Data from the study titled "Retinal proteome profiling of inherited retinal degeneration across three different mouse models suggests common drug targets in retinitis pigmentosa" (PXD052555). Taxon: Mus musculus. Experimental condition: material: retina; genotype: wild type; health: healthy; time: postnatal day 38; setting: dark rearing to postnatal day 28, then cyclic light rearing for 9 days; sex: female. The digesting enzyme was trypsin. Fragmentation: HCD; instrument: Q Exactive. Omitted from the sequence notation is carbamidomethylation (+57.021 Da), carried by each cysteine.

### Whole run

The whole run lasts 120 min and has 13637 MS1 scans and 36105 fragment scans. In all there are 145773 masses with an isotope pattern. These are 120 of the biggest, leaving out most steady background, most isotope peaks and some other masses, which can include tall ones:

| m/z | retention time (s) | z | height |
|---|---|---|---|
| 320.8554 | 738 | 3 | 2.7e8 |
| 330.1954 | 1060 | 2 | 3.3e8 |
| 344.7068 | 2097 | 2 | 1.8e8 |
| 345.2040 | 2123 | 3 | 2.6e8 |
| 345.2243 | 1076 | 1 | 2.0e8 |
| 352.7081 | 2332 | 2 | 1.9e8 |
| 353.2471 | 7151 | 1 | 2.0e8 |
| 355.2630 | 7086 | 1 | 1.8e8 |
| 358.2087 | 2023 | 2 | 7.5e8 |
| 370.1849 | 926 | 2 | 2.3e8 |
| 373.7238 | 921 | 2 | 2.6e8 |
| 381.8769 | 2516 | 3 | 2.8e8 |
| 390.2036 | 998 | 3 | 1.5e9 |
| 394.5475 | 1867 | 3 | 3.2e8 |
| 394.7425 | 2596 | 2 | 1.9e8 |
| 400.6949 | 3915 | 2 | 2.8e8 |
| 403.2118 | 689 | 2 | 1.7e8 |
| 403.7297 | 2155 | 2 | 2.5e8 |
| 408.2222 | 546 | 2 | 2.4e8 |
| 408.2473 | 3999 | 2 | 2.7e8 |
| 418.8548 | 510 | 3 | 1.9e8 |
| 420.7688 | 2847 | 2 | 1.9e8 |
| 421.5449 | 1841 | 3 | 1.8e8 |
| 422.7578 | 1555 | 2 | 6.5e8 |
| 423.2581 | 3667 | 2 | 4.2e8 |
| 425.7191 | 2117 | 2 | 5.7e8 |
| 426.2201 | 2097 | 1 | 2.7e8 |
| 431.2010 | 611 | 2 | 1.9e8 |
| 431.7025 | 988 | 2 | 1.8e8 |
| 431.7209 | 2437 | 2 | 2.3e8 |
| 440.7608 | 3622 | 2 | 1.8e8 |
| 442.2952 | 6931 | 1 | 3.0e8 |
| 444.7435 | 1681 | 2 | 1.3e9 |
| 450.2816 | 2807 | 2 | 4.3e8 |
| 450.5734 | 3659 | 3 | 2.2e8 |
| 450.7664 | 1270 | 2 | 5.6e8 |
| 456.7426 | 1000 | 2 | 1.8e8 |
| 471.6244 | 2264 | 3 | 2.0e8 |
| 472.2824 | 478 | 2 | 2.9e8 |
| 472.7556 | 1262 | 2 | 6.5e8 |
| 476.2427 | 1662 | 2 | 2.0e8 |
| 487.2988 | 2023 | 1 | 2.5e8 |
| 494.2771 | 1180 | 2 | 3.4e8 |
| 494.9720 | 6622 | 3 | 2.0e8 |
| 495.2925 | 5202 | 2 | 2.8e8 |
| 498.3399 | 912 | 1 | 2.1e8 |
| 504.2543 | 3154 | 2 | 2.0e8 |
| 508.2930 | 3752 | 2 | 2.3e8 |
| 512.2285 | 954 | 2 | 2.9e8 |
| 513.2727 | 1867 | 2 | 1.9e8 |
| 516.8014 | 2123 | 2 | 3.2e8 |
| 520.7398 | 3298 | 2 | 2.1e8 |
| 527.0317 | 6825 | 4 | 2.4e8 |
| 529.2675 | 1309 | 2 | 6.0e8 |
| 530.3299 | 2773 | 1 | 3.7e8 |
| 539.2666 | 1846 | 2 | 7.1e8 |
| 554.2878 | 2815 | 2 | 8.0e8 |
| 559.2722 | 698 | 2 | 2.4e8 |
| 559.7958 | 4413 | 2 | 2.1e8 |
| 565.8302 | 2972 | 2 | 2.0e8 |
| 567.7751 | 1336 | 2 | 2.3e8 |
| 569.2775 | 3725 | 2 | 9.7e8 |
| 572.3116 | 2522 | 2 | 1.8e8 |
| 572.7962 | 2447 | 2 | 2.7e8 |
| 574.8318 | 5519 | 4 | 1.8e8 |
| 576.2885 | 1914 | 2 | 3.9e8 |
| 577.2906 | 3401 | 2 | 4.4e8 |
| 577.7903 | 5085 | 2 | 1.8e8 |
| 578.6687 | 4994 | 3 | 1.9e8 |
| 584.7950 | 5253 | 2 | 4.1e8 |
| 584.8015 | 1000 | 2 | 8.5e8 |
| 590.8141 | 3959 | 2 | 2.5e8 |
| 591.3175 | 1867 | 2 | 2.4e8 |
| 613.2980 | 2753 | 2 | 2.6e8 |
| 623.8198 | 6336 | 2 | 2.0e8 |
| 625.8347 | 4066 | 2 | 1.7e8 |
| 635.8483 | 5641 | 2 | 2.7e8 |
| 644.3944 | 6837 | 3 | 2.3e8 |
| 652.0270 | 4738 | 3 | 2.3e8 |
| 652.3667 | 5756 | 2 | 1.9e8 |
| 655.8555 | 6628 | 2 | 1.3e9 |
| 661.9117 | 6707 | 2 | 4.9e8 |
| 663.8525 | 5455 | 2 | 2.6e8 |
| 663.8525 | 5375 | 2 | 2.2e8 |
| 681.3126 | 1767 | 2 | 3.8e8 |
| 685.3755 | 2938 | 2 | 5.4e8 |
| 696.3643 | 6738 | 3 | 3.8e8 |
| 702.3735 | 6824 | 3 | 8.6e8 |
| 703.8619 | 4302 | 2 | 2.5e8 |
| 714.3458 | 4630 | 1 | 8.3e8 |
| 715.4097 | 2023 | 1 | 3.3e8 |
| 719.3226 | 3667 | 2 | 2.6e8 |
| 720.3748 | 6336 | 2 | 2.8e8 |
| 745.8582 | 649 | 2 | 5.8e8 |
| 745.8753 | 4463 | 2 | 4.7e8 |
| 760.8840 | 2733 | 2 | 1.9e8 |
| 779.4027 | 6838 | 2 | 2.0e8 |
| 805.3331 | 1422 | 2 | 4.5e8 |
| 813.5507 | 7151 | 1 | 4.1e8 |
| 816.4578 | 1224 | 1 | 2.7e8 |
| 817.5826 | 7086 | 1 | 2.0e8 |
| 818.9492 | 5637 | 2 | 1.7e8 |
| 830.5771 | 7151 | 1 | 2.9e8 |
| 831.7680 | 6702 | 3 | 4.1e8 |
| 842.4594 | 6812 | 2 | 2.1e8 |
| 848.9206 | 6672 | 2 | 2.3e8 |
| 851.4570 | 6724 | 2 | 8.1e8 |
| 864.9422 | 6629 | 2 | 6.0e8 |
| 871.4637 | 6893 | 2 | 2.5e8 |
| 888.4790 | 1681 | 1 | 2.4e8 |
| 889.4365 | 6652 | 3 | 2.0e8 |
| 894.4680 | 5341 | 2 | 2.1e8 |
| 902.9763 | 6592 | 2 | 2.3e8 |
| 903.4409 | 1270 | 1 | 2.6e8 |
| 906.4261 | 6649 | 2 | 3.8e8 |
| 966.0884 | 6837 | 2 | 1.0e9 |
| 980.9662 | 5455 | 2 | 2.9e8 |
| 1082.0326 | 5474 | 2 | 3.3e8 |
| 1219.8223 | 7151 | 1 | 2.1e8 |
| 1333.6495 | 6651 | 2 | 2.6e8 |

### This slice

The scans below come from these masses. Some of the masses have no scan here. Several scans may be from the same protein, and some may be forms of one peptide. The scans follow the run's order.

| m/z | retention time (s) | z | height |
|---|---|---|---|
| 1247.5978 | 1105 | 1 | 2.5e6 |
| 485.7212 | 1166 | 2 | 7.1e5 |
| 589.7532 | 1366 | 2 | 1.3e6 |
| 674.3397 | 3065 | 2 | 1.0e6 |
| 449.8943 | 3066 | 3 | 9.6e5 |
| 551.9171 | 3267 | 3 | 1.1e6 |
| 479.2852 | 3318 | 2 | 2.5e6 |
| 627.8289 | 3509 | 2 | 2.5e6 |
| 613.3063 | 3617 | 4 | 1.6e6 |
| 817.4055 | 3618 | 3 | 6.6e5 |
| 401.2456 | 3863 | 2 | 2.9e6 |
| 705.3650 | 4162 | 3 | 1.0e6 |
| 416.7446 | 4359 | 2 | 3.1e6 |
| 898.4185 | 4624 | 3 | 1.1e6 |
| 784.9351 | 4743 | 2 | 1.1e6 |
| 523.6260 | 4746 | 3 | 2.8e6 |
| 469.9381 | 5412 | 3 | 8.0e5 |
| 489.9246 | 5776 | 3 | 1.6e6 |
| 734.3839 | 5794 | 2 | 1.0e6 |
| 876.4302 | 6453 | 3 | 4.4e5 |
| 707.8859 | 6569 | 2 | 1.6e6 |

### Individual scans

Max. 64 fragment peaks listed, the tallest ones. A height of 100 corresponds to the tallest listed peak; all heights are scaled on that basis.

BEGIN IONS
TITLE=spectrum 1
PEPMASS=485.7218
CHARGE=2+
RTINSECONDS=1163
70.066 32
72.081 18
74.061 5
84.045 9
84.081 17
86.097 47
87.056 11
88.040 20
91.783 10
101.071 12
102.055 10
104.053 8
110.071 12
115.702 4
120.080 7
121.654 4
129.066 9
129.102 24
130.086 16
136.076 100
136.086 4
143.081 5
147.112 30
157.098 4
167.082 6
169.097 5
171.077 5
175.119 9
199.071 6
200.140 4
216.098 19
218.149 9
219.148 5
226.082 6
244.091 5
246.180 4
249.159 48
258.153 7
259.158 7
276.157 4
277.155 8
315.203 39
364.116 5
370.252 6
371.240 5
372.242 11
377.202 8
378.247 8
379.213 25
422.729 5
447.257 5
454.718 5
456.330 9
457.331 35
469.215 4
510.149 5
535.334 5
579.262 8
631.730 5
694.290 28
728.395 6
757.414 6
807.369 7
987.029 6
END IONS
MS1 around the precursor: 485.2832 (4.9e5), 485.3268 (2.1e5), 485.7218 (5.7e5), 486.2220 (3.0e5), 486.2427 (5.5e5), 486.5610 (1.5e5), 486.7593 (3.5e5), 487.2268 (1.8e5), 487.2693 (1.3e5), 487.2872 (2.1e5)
Peaks accounted for:
- 147.11: y1
- 276.16: y2
- 377.20: y3
- 579.26: y5
- 694.29: y6
- 807.37: y7
- 277.16: b2
- 129.10: y1-H2O
- 130.09: y1-NH3
- 249.16: a2
- 74.06: immonium T
- 84.05: immonium E-H2O
- 84.08: immonium K-NH3
- 86.10: immonium L/I
- 88.04: immonium D
- 102.06: immonium E
- 136.08: immonium Y
Candidate: YLDSDTEK, 99%
Source protein: Eukaryotic translation initiation factor 4 gamma 3 (Eif4g3, Q80XI3)

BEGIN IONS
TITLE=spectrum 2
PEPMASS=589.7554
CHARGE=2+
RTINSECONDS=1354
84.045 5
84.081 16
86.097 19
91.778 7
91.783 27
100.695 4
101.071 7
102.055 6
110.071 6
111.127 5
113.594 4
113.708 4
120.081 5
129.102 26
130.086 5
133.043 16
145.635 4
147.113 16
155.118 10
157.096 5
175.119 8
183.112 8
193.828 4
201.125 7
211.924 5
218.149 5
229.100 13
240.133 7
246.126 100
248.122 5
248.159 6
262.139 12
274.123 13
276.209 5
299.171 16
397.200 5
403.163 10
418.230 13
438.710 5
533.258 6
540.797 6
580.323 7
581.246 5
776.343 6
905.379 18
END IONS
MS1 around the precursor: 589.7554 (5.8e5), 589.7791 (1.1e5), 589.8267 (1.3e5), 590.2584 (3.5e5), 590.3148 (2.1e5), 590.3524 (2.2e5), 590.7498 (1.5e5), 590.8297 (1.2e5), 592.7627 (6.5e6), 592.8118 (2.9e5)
Peaks accounted for:
- 147.11: y1
- 262.14: y2
- 418.23: y4
- 533.26: y5
- 776.34: y7
- 905.38: y8
- 274.12: b2
- 403.16: b3
- 129.10: y1-H2O
- 130.09: y1-NH3
- 133.04: a1
- 246.13: a2
- 581.25: precursor-NH3 2+
- 157.10: int. GV
- 84.05: immonium E-H2O
- 84.08: immonium K-NH3
- 86.10: immonium L/I
- 102.06: immonium E
Candidate: CLEENN[Deamidated]GVDK, 70% or CIEENN[Deamidated]GVDK, 30%
Source protein: Excitatory amino acid transporter 1 (Slc1a3, P56564) (or a close relative)

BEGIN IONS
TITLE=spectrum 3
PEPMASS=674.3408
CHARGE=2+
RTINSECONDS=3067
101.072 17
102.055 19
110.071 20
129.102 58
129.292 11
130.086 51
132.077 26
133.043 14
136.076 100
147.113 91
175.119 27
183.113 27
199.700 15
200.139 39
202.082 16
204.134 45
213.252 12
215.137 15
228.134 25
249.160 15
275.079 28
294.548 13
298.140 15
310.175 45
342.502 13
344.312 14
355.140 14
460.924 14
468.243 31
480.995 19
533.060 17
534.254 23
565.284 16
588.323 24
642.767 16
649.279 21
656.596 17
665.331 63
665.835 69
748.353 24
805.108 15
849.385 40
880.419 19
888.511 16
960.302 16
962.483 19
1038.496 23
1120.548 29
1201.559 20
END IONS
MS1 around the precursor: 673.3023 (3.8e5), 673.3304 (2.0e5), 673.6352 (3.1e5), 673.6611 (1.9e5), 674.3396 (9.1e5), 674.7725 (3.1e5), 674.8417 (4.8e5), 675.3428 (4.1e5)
Peaks accounted for:
- 175.12: y1
- 534.25: y4
- 649.28: y5
- 748.35: y6
- 849.39: y7
- 962.48: y8
- 1120.55: y10
- 228.13: b2
- 298.14: b3-NH3
- 101.07: a1
- 200.14: a2
- 665.33: precursor-H2O 2+
- 665.84: precursor-NH3 2+
- 102.06: immonium E
Candidate: QVSALTVDTEER, 95%
Source protein: Eukaryotic translation initiation factor 4 gamma 3 (Eif4g3, Q80XI3)

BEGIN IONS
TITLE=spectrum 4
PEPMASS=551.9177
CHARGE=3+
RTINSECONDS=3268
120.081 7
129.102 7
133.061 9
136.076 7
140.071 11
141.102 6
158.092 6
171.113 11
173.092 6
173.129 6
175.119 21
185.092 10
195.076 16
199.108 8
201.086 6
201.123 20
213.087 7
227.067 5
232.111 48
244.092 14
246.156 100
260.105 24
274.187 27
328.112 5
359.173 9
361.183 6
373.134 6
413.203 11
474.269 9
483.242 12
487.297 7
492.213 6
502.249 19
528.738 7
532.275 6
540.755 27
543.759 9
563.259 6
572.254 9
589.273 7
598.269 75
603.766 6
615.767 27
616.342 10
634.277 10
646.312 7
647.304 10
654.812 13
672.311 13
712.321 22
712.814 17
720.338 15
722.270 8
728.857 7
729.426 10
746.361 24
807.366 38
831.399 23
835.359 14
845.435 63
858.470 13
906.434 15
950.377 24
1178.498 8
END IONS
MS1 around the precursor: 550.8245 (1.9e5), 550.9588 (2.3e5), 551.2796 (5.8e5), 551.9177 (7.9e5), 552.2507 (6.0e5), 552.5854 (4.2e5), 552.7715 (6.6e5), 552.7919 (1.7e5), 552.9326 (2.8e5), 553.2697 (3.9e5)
Peaks accounted for:
- 175.12: y1
- 246.16: y2
- 361.18: y3
- 474.27: y4
- 646.31: y6
- 483.24: y8 2+
- 540.76: y9 2+
- 598.27: y10 2+
- 654.81: y11 2+
- 712.32: y12 2+
- 158.09: y1-NH3
- 1178.50: y10-NH3
- 213.09: b2-H2O
- 328.11: b3-H2O
- 136.08: immonium Y
Candidate: ETDIDDRYGDLDAR, 99%
Source protein: Phosphatidate cytidylyltransferase 1 (Cds1, P98191)

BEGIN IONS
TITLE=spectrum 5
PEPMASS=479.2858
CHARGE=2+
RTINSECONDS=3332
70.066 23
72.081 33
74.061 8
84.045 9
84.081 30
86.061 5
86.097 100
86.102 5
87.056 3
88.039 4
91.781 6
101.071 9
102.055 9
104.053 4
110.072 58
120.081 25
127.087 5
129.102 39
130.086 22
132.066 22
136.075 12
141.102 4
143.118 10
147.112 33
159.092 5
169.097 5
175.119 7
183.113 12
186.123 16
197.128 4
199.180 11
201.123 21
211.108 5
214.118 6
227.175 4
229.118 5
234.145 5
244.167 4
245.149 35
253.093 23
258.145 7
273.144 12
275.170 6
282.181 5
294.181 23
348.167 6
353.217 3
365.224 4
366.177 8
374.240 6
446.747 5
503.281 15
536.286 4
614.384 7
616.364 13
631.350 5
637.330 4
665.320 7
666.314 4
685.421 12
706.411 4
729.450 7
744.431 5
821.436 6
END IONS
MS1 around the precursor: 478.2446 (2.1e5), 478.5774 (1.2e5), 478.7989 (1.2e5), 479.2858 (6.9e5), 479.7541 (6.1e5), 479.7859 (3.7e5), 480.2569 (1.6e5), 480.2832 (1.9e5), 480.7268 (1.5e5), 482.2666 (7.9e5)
Peaks accounted for:
- 147.11: y1
- 275.17: y2
- 374.24: y3
- 503.28: y4
- 616.36: y5
- 729.45: y6
- 365.22: y6 2+
- 229.12: b2
- 129.10: y1-H2O
- 130.09: y1-NH3
- 258.15: y2-NH3
- 211.11: b2-H2O
- 102.06: a1
- 201.12: a2
- 72.08: immonium V
- 84.05: immonium E-H2O
- 84.08: immonium K-NH3
- 86.10: immonium L/I
- 101.07: immonium Q
Candidate: EVLLEVQK, 99%
Source protein: Protein kinase C and casein kinase substrate in neurons protein 2 (Pacsin2, Q9WVE8)
Probably co-isolated: HDIIGEFK [z=2] - b2 253.09, y2 294.18, b3 366.18, b6 665.32, y6 706.41, y7 821.44

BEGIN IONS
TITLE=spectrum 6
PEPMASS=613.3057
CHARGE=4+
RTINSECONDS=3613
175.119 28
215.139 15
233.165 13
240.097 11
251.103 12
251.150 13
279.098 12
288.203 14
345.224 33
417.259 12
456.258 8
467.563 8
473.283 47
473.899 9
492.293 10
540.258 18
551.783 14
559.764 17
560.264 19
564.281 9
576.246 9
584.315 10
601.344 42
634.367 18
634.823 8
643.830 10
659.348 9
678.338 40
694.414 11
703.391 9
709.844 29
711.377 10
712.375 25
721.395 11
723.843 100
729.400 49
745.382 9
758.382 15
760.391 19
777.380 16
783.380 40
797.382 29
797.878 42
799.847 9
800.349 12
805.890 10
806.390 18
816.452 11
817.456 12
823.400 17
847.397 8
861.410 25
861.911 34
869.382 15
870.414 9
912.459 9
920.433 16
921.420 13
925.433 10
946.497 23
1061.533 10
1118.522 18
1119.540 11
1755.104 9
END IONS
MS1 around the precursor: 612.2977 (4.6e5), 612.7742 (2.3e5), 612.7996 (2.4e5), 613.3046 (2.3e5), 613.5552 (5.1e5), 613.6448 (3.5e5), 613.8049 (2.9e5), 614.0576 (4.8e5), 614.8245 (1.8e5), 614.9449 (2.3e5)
Peaks accounted for:
- 175.12: y1
- 288.20: y2
- 345.22: y3
- 473.28: y4
- 601.34: y5
- 729.40: y6
- 417.26: b3
- 758.38: b6
- 551.78: b9 2+
- 643.83: b11 2+
- 723.84: b12 2+
- 797.38: b13 2+
- 861.41: b14 2+
- 925.43: b15 2+
- 456.26: y4-NH3
- 584.32: y5-NH3
- 712.38: y6-NH3
- 634.82: b11-H2O 2+
- 233.17: a2
- 797.88: b13 2+ isotope
- 861.91: b14 2+ isotope
Candidate: FLRPEDSTRPSCFQQQQGLR, 99%
Source protein: Phosphoribosylformylglycinamidine synthase (Pfas, Q5SUR0)

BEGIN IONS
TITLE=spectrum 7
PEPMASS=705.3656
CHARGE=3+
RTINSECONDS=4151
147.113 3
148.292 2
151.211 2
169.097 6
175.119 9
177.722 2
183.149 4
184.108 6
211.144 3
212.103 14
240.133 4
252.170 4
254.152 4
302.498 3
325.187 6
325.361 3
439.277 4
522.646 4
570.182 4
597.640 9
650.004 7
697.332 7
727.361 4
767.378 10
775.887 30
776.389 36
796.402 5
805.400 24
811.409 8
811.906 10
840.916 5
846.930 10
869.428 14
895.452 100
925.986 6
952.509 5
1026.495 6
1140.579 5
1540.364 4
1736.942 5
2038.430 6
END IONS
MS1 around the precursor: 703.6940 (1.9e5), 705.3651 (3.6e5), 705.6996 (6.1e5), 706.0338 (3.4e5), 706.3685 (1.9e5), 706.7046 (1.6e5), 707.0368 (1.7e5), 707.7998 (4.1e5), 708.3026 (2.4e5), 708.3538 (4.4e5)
Peaks accounted for: nothing assigned
Candidate: no peptide assigned

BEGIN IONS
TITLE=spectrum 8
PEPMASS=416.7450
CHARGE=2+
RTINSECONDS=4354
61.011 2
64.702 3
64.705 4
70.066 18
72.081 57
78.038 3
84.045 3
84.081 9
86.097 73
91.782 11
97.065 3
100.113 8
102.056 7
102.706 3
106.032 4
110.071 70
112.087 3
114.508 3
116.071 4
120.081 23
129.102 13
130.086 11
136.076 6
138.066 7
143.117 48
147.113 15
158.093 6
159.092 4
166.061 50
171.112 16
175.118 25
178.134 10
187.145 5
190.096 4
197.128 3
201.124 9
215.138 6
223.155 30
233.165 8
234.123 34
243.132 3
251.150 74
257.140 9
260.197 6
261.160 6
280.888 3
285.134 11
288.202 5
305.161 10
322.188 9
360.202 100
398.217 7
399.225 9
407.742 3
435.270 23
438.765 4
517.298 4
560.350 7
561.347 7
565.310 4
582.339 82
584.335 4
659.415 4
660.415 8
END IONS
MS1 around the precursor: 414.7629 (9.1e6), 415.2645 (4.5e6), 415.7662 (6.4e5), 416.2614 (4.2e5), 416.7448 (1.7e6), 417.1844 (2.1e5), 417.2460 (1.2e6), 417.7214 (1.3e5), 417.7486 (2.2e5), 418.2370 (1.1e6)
Peaks accounted for: nothing assigned
Candidate: no peptide assigned

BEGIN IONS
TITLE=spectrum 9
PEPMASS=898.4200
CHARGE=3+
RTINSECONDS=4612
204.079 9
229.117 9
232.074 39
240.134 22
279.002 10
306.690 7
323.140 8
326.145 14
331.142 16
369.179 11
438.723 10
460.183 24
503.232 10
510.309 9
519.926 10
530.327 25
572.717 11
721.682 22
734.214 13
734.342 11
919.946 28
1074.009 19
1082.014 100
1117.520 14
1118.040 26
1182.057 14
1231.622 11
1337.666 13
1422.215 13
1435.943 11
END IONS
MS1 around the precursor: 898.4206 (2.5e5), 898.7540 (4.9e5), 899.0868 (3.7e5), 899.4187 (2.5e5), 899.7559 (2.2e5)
Peaks accounted for:
- 530.33: y5
- 1082.01: y22 2+
- 1117.52: y23 2+
- 1182.06: y24 2+
- 232.07: b2
- 331.14: b3
- 460.18: b4
- 204.08: a2
- 229.12: int. VE
- 326.15: int. PGGN
Candidate: ACVEAPGGNPICSLHDQGAGGN[Deamidated]GNVLK, 50%
Source protein: Phosphoribosylformylglycinamidine synthase (Pfas, Q5SUR0), if the peptide is right

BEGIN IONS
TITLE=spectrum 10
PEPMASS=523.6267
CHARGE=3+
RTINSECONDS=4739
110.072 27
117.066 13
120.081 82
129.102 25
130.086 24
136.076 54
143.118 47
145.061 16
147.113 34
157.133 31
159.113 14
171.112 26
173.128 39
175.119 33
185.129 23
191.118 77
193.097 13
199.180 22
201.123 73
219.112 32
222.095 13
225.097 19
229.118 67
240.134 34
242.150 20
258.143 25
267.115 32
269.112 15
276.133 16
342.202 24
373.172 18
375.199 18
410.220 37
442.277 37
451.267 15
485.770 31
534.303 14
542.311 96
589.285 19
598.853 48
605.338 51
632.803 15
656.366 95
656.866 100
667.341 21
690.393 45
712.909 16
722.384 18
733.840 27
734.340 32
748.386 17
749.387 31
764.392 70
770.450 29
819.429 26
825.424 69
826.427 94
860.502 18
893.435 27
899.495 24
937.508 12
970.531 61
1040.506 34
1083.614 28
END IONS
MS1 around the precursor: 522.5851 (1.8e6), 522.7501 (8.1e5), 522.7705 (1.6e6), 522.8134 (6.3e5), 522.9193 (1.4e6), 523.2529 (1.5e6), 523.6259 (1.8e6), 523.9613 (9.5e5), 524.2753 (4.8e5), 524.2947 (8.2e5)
Peaks accounted for:
- 147.11: y1
- 770.45: y7
- 899.50: y8
- 970.53: y9
- 485.77: y9 2+
- 1083.61: y10
- 542.31: y10 2+
- 598.85: y11 2+
- 656.37: y12 2+
- 712.91: y13 2+
- 145.06: b2
- 258.14: b3
- 373.17: b4
- 129.10: y1-H2O
- 130.09: y1-NH3
- 240.13: b3-H2O
- 117.07: a2
- 342.20: int. IDI
- 656.87: y12 2+ isotope
Candidate: GSIDILAEGRPALEK, 99%
Source protein: Phosphoribosylformylglycinamidine synthase (Pfas, Q5SUR0)
Probably co-isolated: VAMSHFEPSEYIR [z=3] - b2 171.11, y1 175.12, y3 451.27, y5 667.34, y6 764.39, y7 893.44, y8 1040.51

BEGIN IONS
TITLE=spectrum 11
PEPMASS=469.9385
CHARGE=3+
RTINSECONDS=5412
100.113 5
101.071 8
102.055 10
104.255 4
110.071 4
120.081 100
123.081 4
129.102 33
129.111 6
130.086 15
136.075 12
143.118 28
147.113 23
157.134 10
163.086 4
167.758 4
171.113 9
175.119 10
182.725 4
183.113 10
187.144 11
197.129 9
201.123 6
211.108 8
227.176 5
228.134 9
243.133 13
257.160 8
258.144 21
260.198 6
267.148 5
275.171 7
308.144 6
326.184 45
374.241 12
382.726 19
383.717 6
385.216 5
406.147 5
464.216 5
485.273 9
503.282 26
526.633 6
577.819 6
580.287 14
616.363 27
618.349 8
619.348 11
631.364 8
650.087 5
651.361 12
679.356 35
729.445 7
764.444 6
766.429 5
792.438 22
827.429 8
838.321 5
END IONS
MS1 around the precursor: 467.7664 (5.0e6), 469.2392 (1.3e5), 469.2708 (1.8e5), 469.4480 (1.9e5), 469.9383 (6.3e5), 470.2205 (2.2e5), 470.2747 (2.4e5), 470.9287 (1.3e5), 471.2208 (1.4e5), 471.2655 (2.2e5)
Relative to scan 5, the neutral mass is about 450.24 Da heavier. Shared peaks include scan 5's y1, y2, y3, y4, y5 and y6. Shifted by that mass: that scan's b2 to 679.36 (b5 here).
Peaks accounted for:
- 147.11: y1
- 275.17: y2
- 374.24: y3
- 503.28: y4
- 616.36: y5
- 729.45: y6
- 580.29: b4
- 679.36: b5
- 792.44: b6
- 129.10: y1-H2O
- 130.09: y1-NH3
- 257.16: y2-H2O
- 258.14: y2-NH3
- 485.27: y4-H2O
- 267.15: a2
- 651.36: a5
- 764.44: a6
- 227.18: int. LL
- 228.13: int. VQ
- 243.13: int. LE
- 385.22: int. REV
- 101.07: immonium Q
- 102.06: immonium E
- 120.08: immonium F
Candidate: FFREVLLEVQK, 99%
Source protein: Protein kinase C and casein kinase substrate in neurons protein 2 (Pacsin2, Q9WVE8)

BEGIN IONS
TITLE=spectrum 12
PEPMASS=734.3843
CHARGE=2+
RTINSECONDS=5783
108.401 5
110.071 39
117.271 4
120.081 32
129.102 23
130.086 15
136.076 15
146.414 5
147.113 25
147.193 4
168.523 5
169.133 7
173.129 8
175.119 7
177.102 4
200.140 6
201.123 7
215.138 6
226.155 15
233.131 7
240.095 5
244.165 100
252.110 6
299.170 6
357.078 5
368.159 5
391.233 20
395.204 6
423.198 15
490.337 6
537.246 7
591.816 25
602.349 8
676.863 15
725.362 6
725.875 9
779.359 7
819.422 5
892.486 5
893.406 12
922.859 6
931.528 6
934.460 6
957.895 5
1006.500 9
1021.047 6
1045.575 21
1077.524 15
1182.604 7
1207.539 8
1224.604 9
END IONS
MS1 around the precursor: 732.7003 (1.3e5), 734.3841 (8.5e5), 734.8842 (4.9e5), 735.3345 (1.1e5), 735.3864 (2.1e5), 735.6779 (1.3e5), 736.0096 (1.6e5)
Peaks accounted for:
- 147.11: y1
- 244.17: y2
- 391.23: y3
- 931.53: y8
- 1045.58: y9
- 1182.60: y10
- 591.82: y10 2+
- 676.86: y12 2+
- 423.20: b4
- 537.25: b5
- 779.36: b7
- 893.41: b8
- 1006.50: b9
- 1077.52: b10
- 1224.60: b11
- 129.10: y1-H2O
- 130.09: y1-NH3
- 226.16: y2-H2O
- 395.20: a4
- 725.88: precursor-NH3 2+
- 252.11: int. HN
- 299.17: int. NIA
- 110.07: immonium H
- 120.08: immonium F
Candidate: DGIHNLENIAFPK, 99%
Source protein: Proteasome subunit beta type-2 (Psmb2, Q9R1P3)

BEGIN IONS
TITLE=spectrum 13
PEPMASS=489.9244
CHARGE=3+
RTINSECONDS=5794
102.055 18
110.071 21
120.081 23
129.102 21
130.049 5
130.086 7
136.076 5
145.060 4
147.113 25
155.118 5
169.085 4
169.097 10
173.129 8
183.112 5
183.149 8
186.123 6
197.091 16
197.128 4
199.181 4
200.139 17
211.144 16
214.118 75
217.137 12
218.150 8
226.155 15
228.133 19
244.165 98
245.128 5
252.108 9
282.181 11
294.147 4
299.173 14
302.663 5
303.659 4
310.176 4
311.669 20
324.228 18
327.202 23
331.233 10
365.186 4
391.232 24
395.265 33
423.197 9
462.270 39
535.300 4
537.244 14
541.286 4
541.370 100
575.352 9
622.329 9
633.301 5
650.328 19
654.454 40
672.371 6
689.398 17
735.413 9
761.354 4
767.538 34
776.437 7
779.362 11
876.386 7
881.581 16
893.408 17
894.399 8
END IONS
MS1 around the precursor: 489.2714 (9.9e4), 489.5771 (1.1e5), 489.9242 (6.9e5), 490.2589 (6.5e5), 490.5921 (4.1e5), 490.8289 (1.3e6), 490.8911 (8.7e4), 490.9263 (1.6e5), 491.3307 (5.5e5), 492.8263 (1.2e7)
Same neutral mass as scan 12, in a different charge state and at about the same time. The peaks in common include scan 12's b4, b5, b7, b8, y1, y2 and y3.
Peaks accounted for:
- 147.11: y1
- 244.17: y2
- 391.23: y3
- 462.27: y4
- 575.35: y5
- 689.40: y6
- 423.20: b4
- 537.24: b5
- 650.33: b6
- 779.36: b7
- 893.41: b8
- 129.10: y1-H2O
- 130.09: y1-NH3
- 226.16: y2-H2O
- 672.37: y6-NH3
- 633.30: b6-NH3
- 761.35: b7-H2O
- 876.39: b8-NH3
- 145.06: a2
- 622.33: a6
- 299.17: int. NIA
- 102.06: immonium E
- 110.07: immonium H
- 120.08: immonium F
Candidate: DGIHNLENIAFPK, 99%
Source protein: Proteasome subunit beta type-2 (Psmb2, Q9R1P3)

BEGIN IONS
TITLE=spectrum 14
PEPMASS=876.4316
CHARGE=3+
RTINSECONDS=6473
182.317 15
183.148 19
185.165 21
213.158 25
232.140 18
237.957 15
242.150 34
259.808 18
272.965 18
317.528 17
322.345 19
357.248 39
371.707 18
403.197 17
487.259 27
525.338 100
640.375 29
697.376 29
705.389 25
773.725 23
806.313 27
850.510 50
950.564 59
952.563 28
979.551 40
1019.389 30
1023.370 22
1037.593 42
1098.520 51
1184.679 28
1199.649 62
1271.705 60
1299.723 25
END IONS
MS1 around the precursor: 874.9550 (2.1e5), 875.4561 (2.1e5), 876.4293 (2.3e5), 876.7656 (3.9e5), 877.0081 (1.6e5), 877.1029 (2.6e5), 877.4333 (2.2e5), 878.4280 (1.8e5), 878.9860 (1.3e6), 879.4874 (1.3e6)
Peaks accounted for:
- 357.25: y3
- 525.34: y5
- 950.56: y9
- 1037.59: y10
- 1271.71: y12
- 806.31: b6
Candidate: M[Oxidation]TEQHYPDPIQSFSPQSIPAPLK, 90%
Source protein: Phosphoribosylformylglycinamidine synthase (Pfas, Q5SUR0)

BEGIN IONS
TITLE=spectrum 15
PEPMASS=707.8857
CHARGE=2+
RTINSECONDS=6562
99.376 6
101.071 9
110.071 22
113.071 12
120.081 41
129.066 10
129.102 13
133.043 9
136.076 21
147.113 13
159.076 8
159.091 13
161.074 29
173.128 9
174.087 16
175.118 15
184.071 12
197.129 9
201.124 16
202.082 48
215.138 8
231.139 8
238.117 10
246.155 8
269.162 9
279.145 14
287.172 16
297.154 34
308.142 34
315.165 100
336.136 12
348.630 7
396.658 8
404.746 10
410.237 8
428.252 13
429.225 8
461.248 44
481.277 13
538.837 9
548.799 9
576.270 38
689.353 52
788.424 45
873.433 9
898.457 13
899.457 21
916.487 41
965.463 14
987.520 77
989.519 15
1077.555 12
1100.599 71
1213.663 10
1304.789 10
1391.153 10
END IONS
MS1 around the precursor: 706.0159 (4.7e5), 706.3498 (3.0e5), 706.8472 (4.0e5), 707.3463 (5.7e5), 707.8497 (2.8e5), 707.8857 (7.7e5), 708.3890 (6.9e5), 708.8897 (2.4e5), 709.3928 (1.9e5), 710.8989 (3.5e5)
Peaks accounted for:
- 175.12: y1
- 246.16: y2
- 461.25: y4
- 576.27: y5
- 689.35: y6
- 788.42: y7
- 916.49: y8
- 987.52: y9
- 1100.60: y10
- 202.08: b2
- 315.17: b3
- 428.25: b4
- 899.46: y8-NH3
- 184.07: b2-H2O
- 297.15: b3-H2O
- 410.24: b4-H2O
- 481.28: b5-H2O
- 174.09: a2
- 287.17: a3
- 159.08: int. SA
- 173.13: int. SI-CO
- 201.12: int. SI
- 101.07: immonium Q
Candidate: NSILAQVLDQSAR, 99%
Source protein: Programmed cell death protein 5 (Pdcd5, P56812)

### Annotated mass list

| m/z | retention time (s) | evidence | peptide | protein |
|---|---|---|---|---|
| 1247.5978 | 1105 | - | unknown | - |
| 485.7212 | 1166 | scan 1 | YLDSDTEK | Eif4g3 |
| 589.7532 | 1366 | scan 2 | CLEENN[Deamidated]GVDK (I or L uncertain) | Slc1a3 (or a close relative) |
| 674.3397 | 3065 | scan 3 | QVSALTVDTEER | Eif4g3 |
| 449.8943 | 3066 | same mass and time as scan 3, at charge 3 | QVSALTVDTEER | Eif4g3 |
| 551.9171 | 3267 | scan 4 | ETDIDDRYGDLDAR | Cds1 |
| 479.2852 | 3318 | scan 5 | EVLLEVQK | Pacsin2 |
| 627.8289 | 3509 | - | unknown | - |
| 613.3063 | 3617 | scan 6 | FLRPEDSTRPSCFQQQQGLR | Pfas |
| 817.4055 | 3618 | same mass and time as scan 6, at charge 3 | FLRPEDSTRPSCFQQQQGLR | Pfas |
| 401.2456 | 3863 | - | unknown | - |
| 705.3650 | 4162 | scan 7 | unknown | - |
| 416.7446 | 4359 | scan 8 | unknown | - |
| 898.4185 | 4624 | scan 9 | ACVEAPGGNPICSLHDQGAGGN[Deamidated]GNVLK (uncertain) | Pfas, if the peptide is right |
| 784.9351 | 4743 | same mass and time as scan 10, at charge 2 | GSIDILAEGRPALEK | Pfas |
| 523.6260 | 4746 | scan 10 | GSIDILAEGRPALEK | Pfas |
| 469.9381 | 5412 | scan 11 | FFREVLLEVQK | Pacsin2 |
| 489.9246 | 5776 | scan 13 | DGIHNLENIAFPK | Psmb2 |
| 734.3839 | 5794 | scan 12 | DGIHNLENIAFPK | Psmb2 |
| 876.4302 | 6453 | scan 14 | M[Oxidation]TEQHYPDPIQSFSPQSIPAPLK | Pfas |
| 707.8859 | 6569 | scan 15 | NSILAQVLDQSAR | Pdcd5 |

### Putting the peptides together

- Scans 1 and 3: 2 peptides of Eukaryotic translation initiation factor 4 gamma 3 (Eif4g3, Q80XI3). These scans cover residues 771-782 and 1493-1500 of its 1579 residues.
- Scans 5 and 11: 2 peptides of Protein kinase C and casein kinase substrate in neurons protein 2 (Pacsin2, Q9WVE8). These scans cover residues 243-253 of its 486 residues.
- Scans 6, 10 and 14: 3 peptides of Phosphoribosylformylglycinamidine synthase (Pfas, Q5SUR0). These scans cover residues 149-186 and 283-302 of its 1337 residues. Scan 9 may belong here too.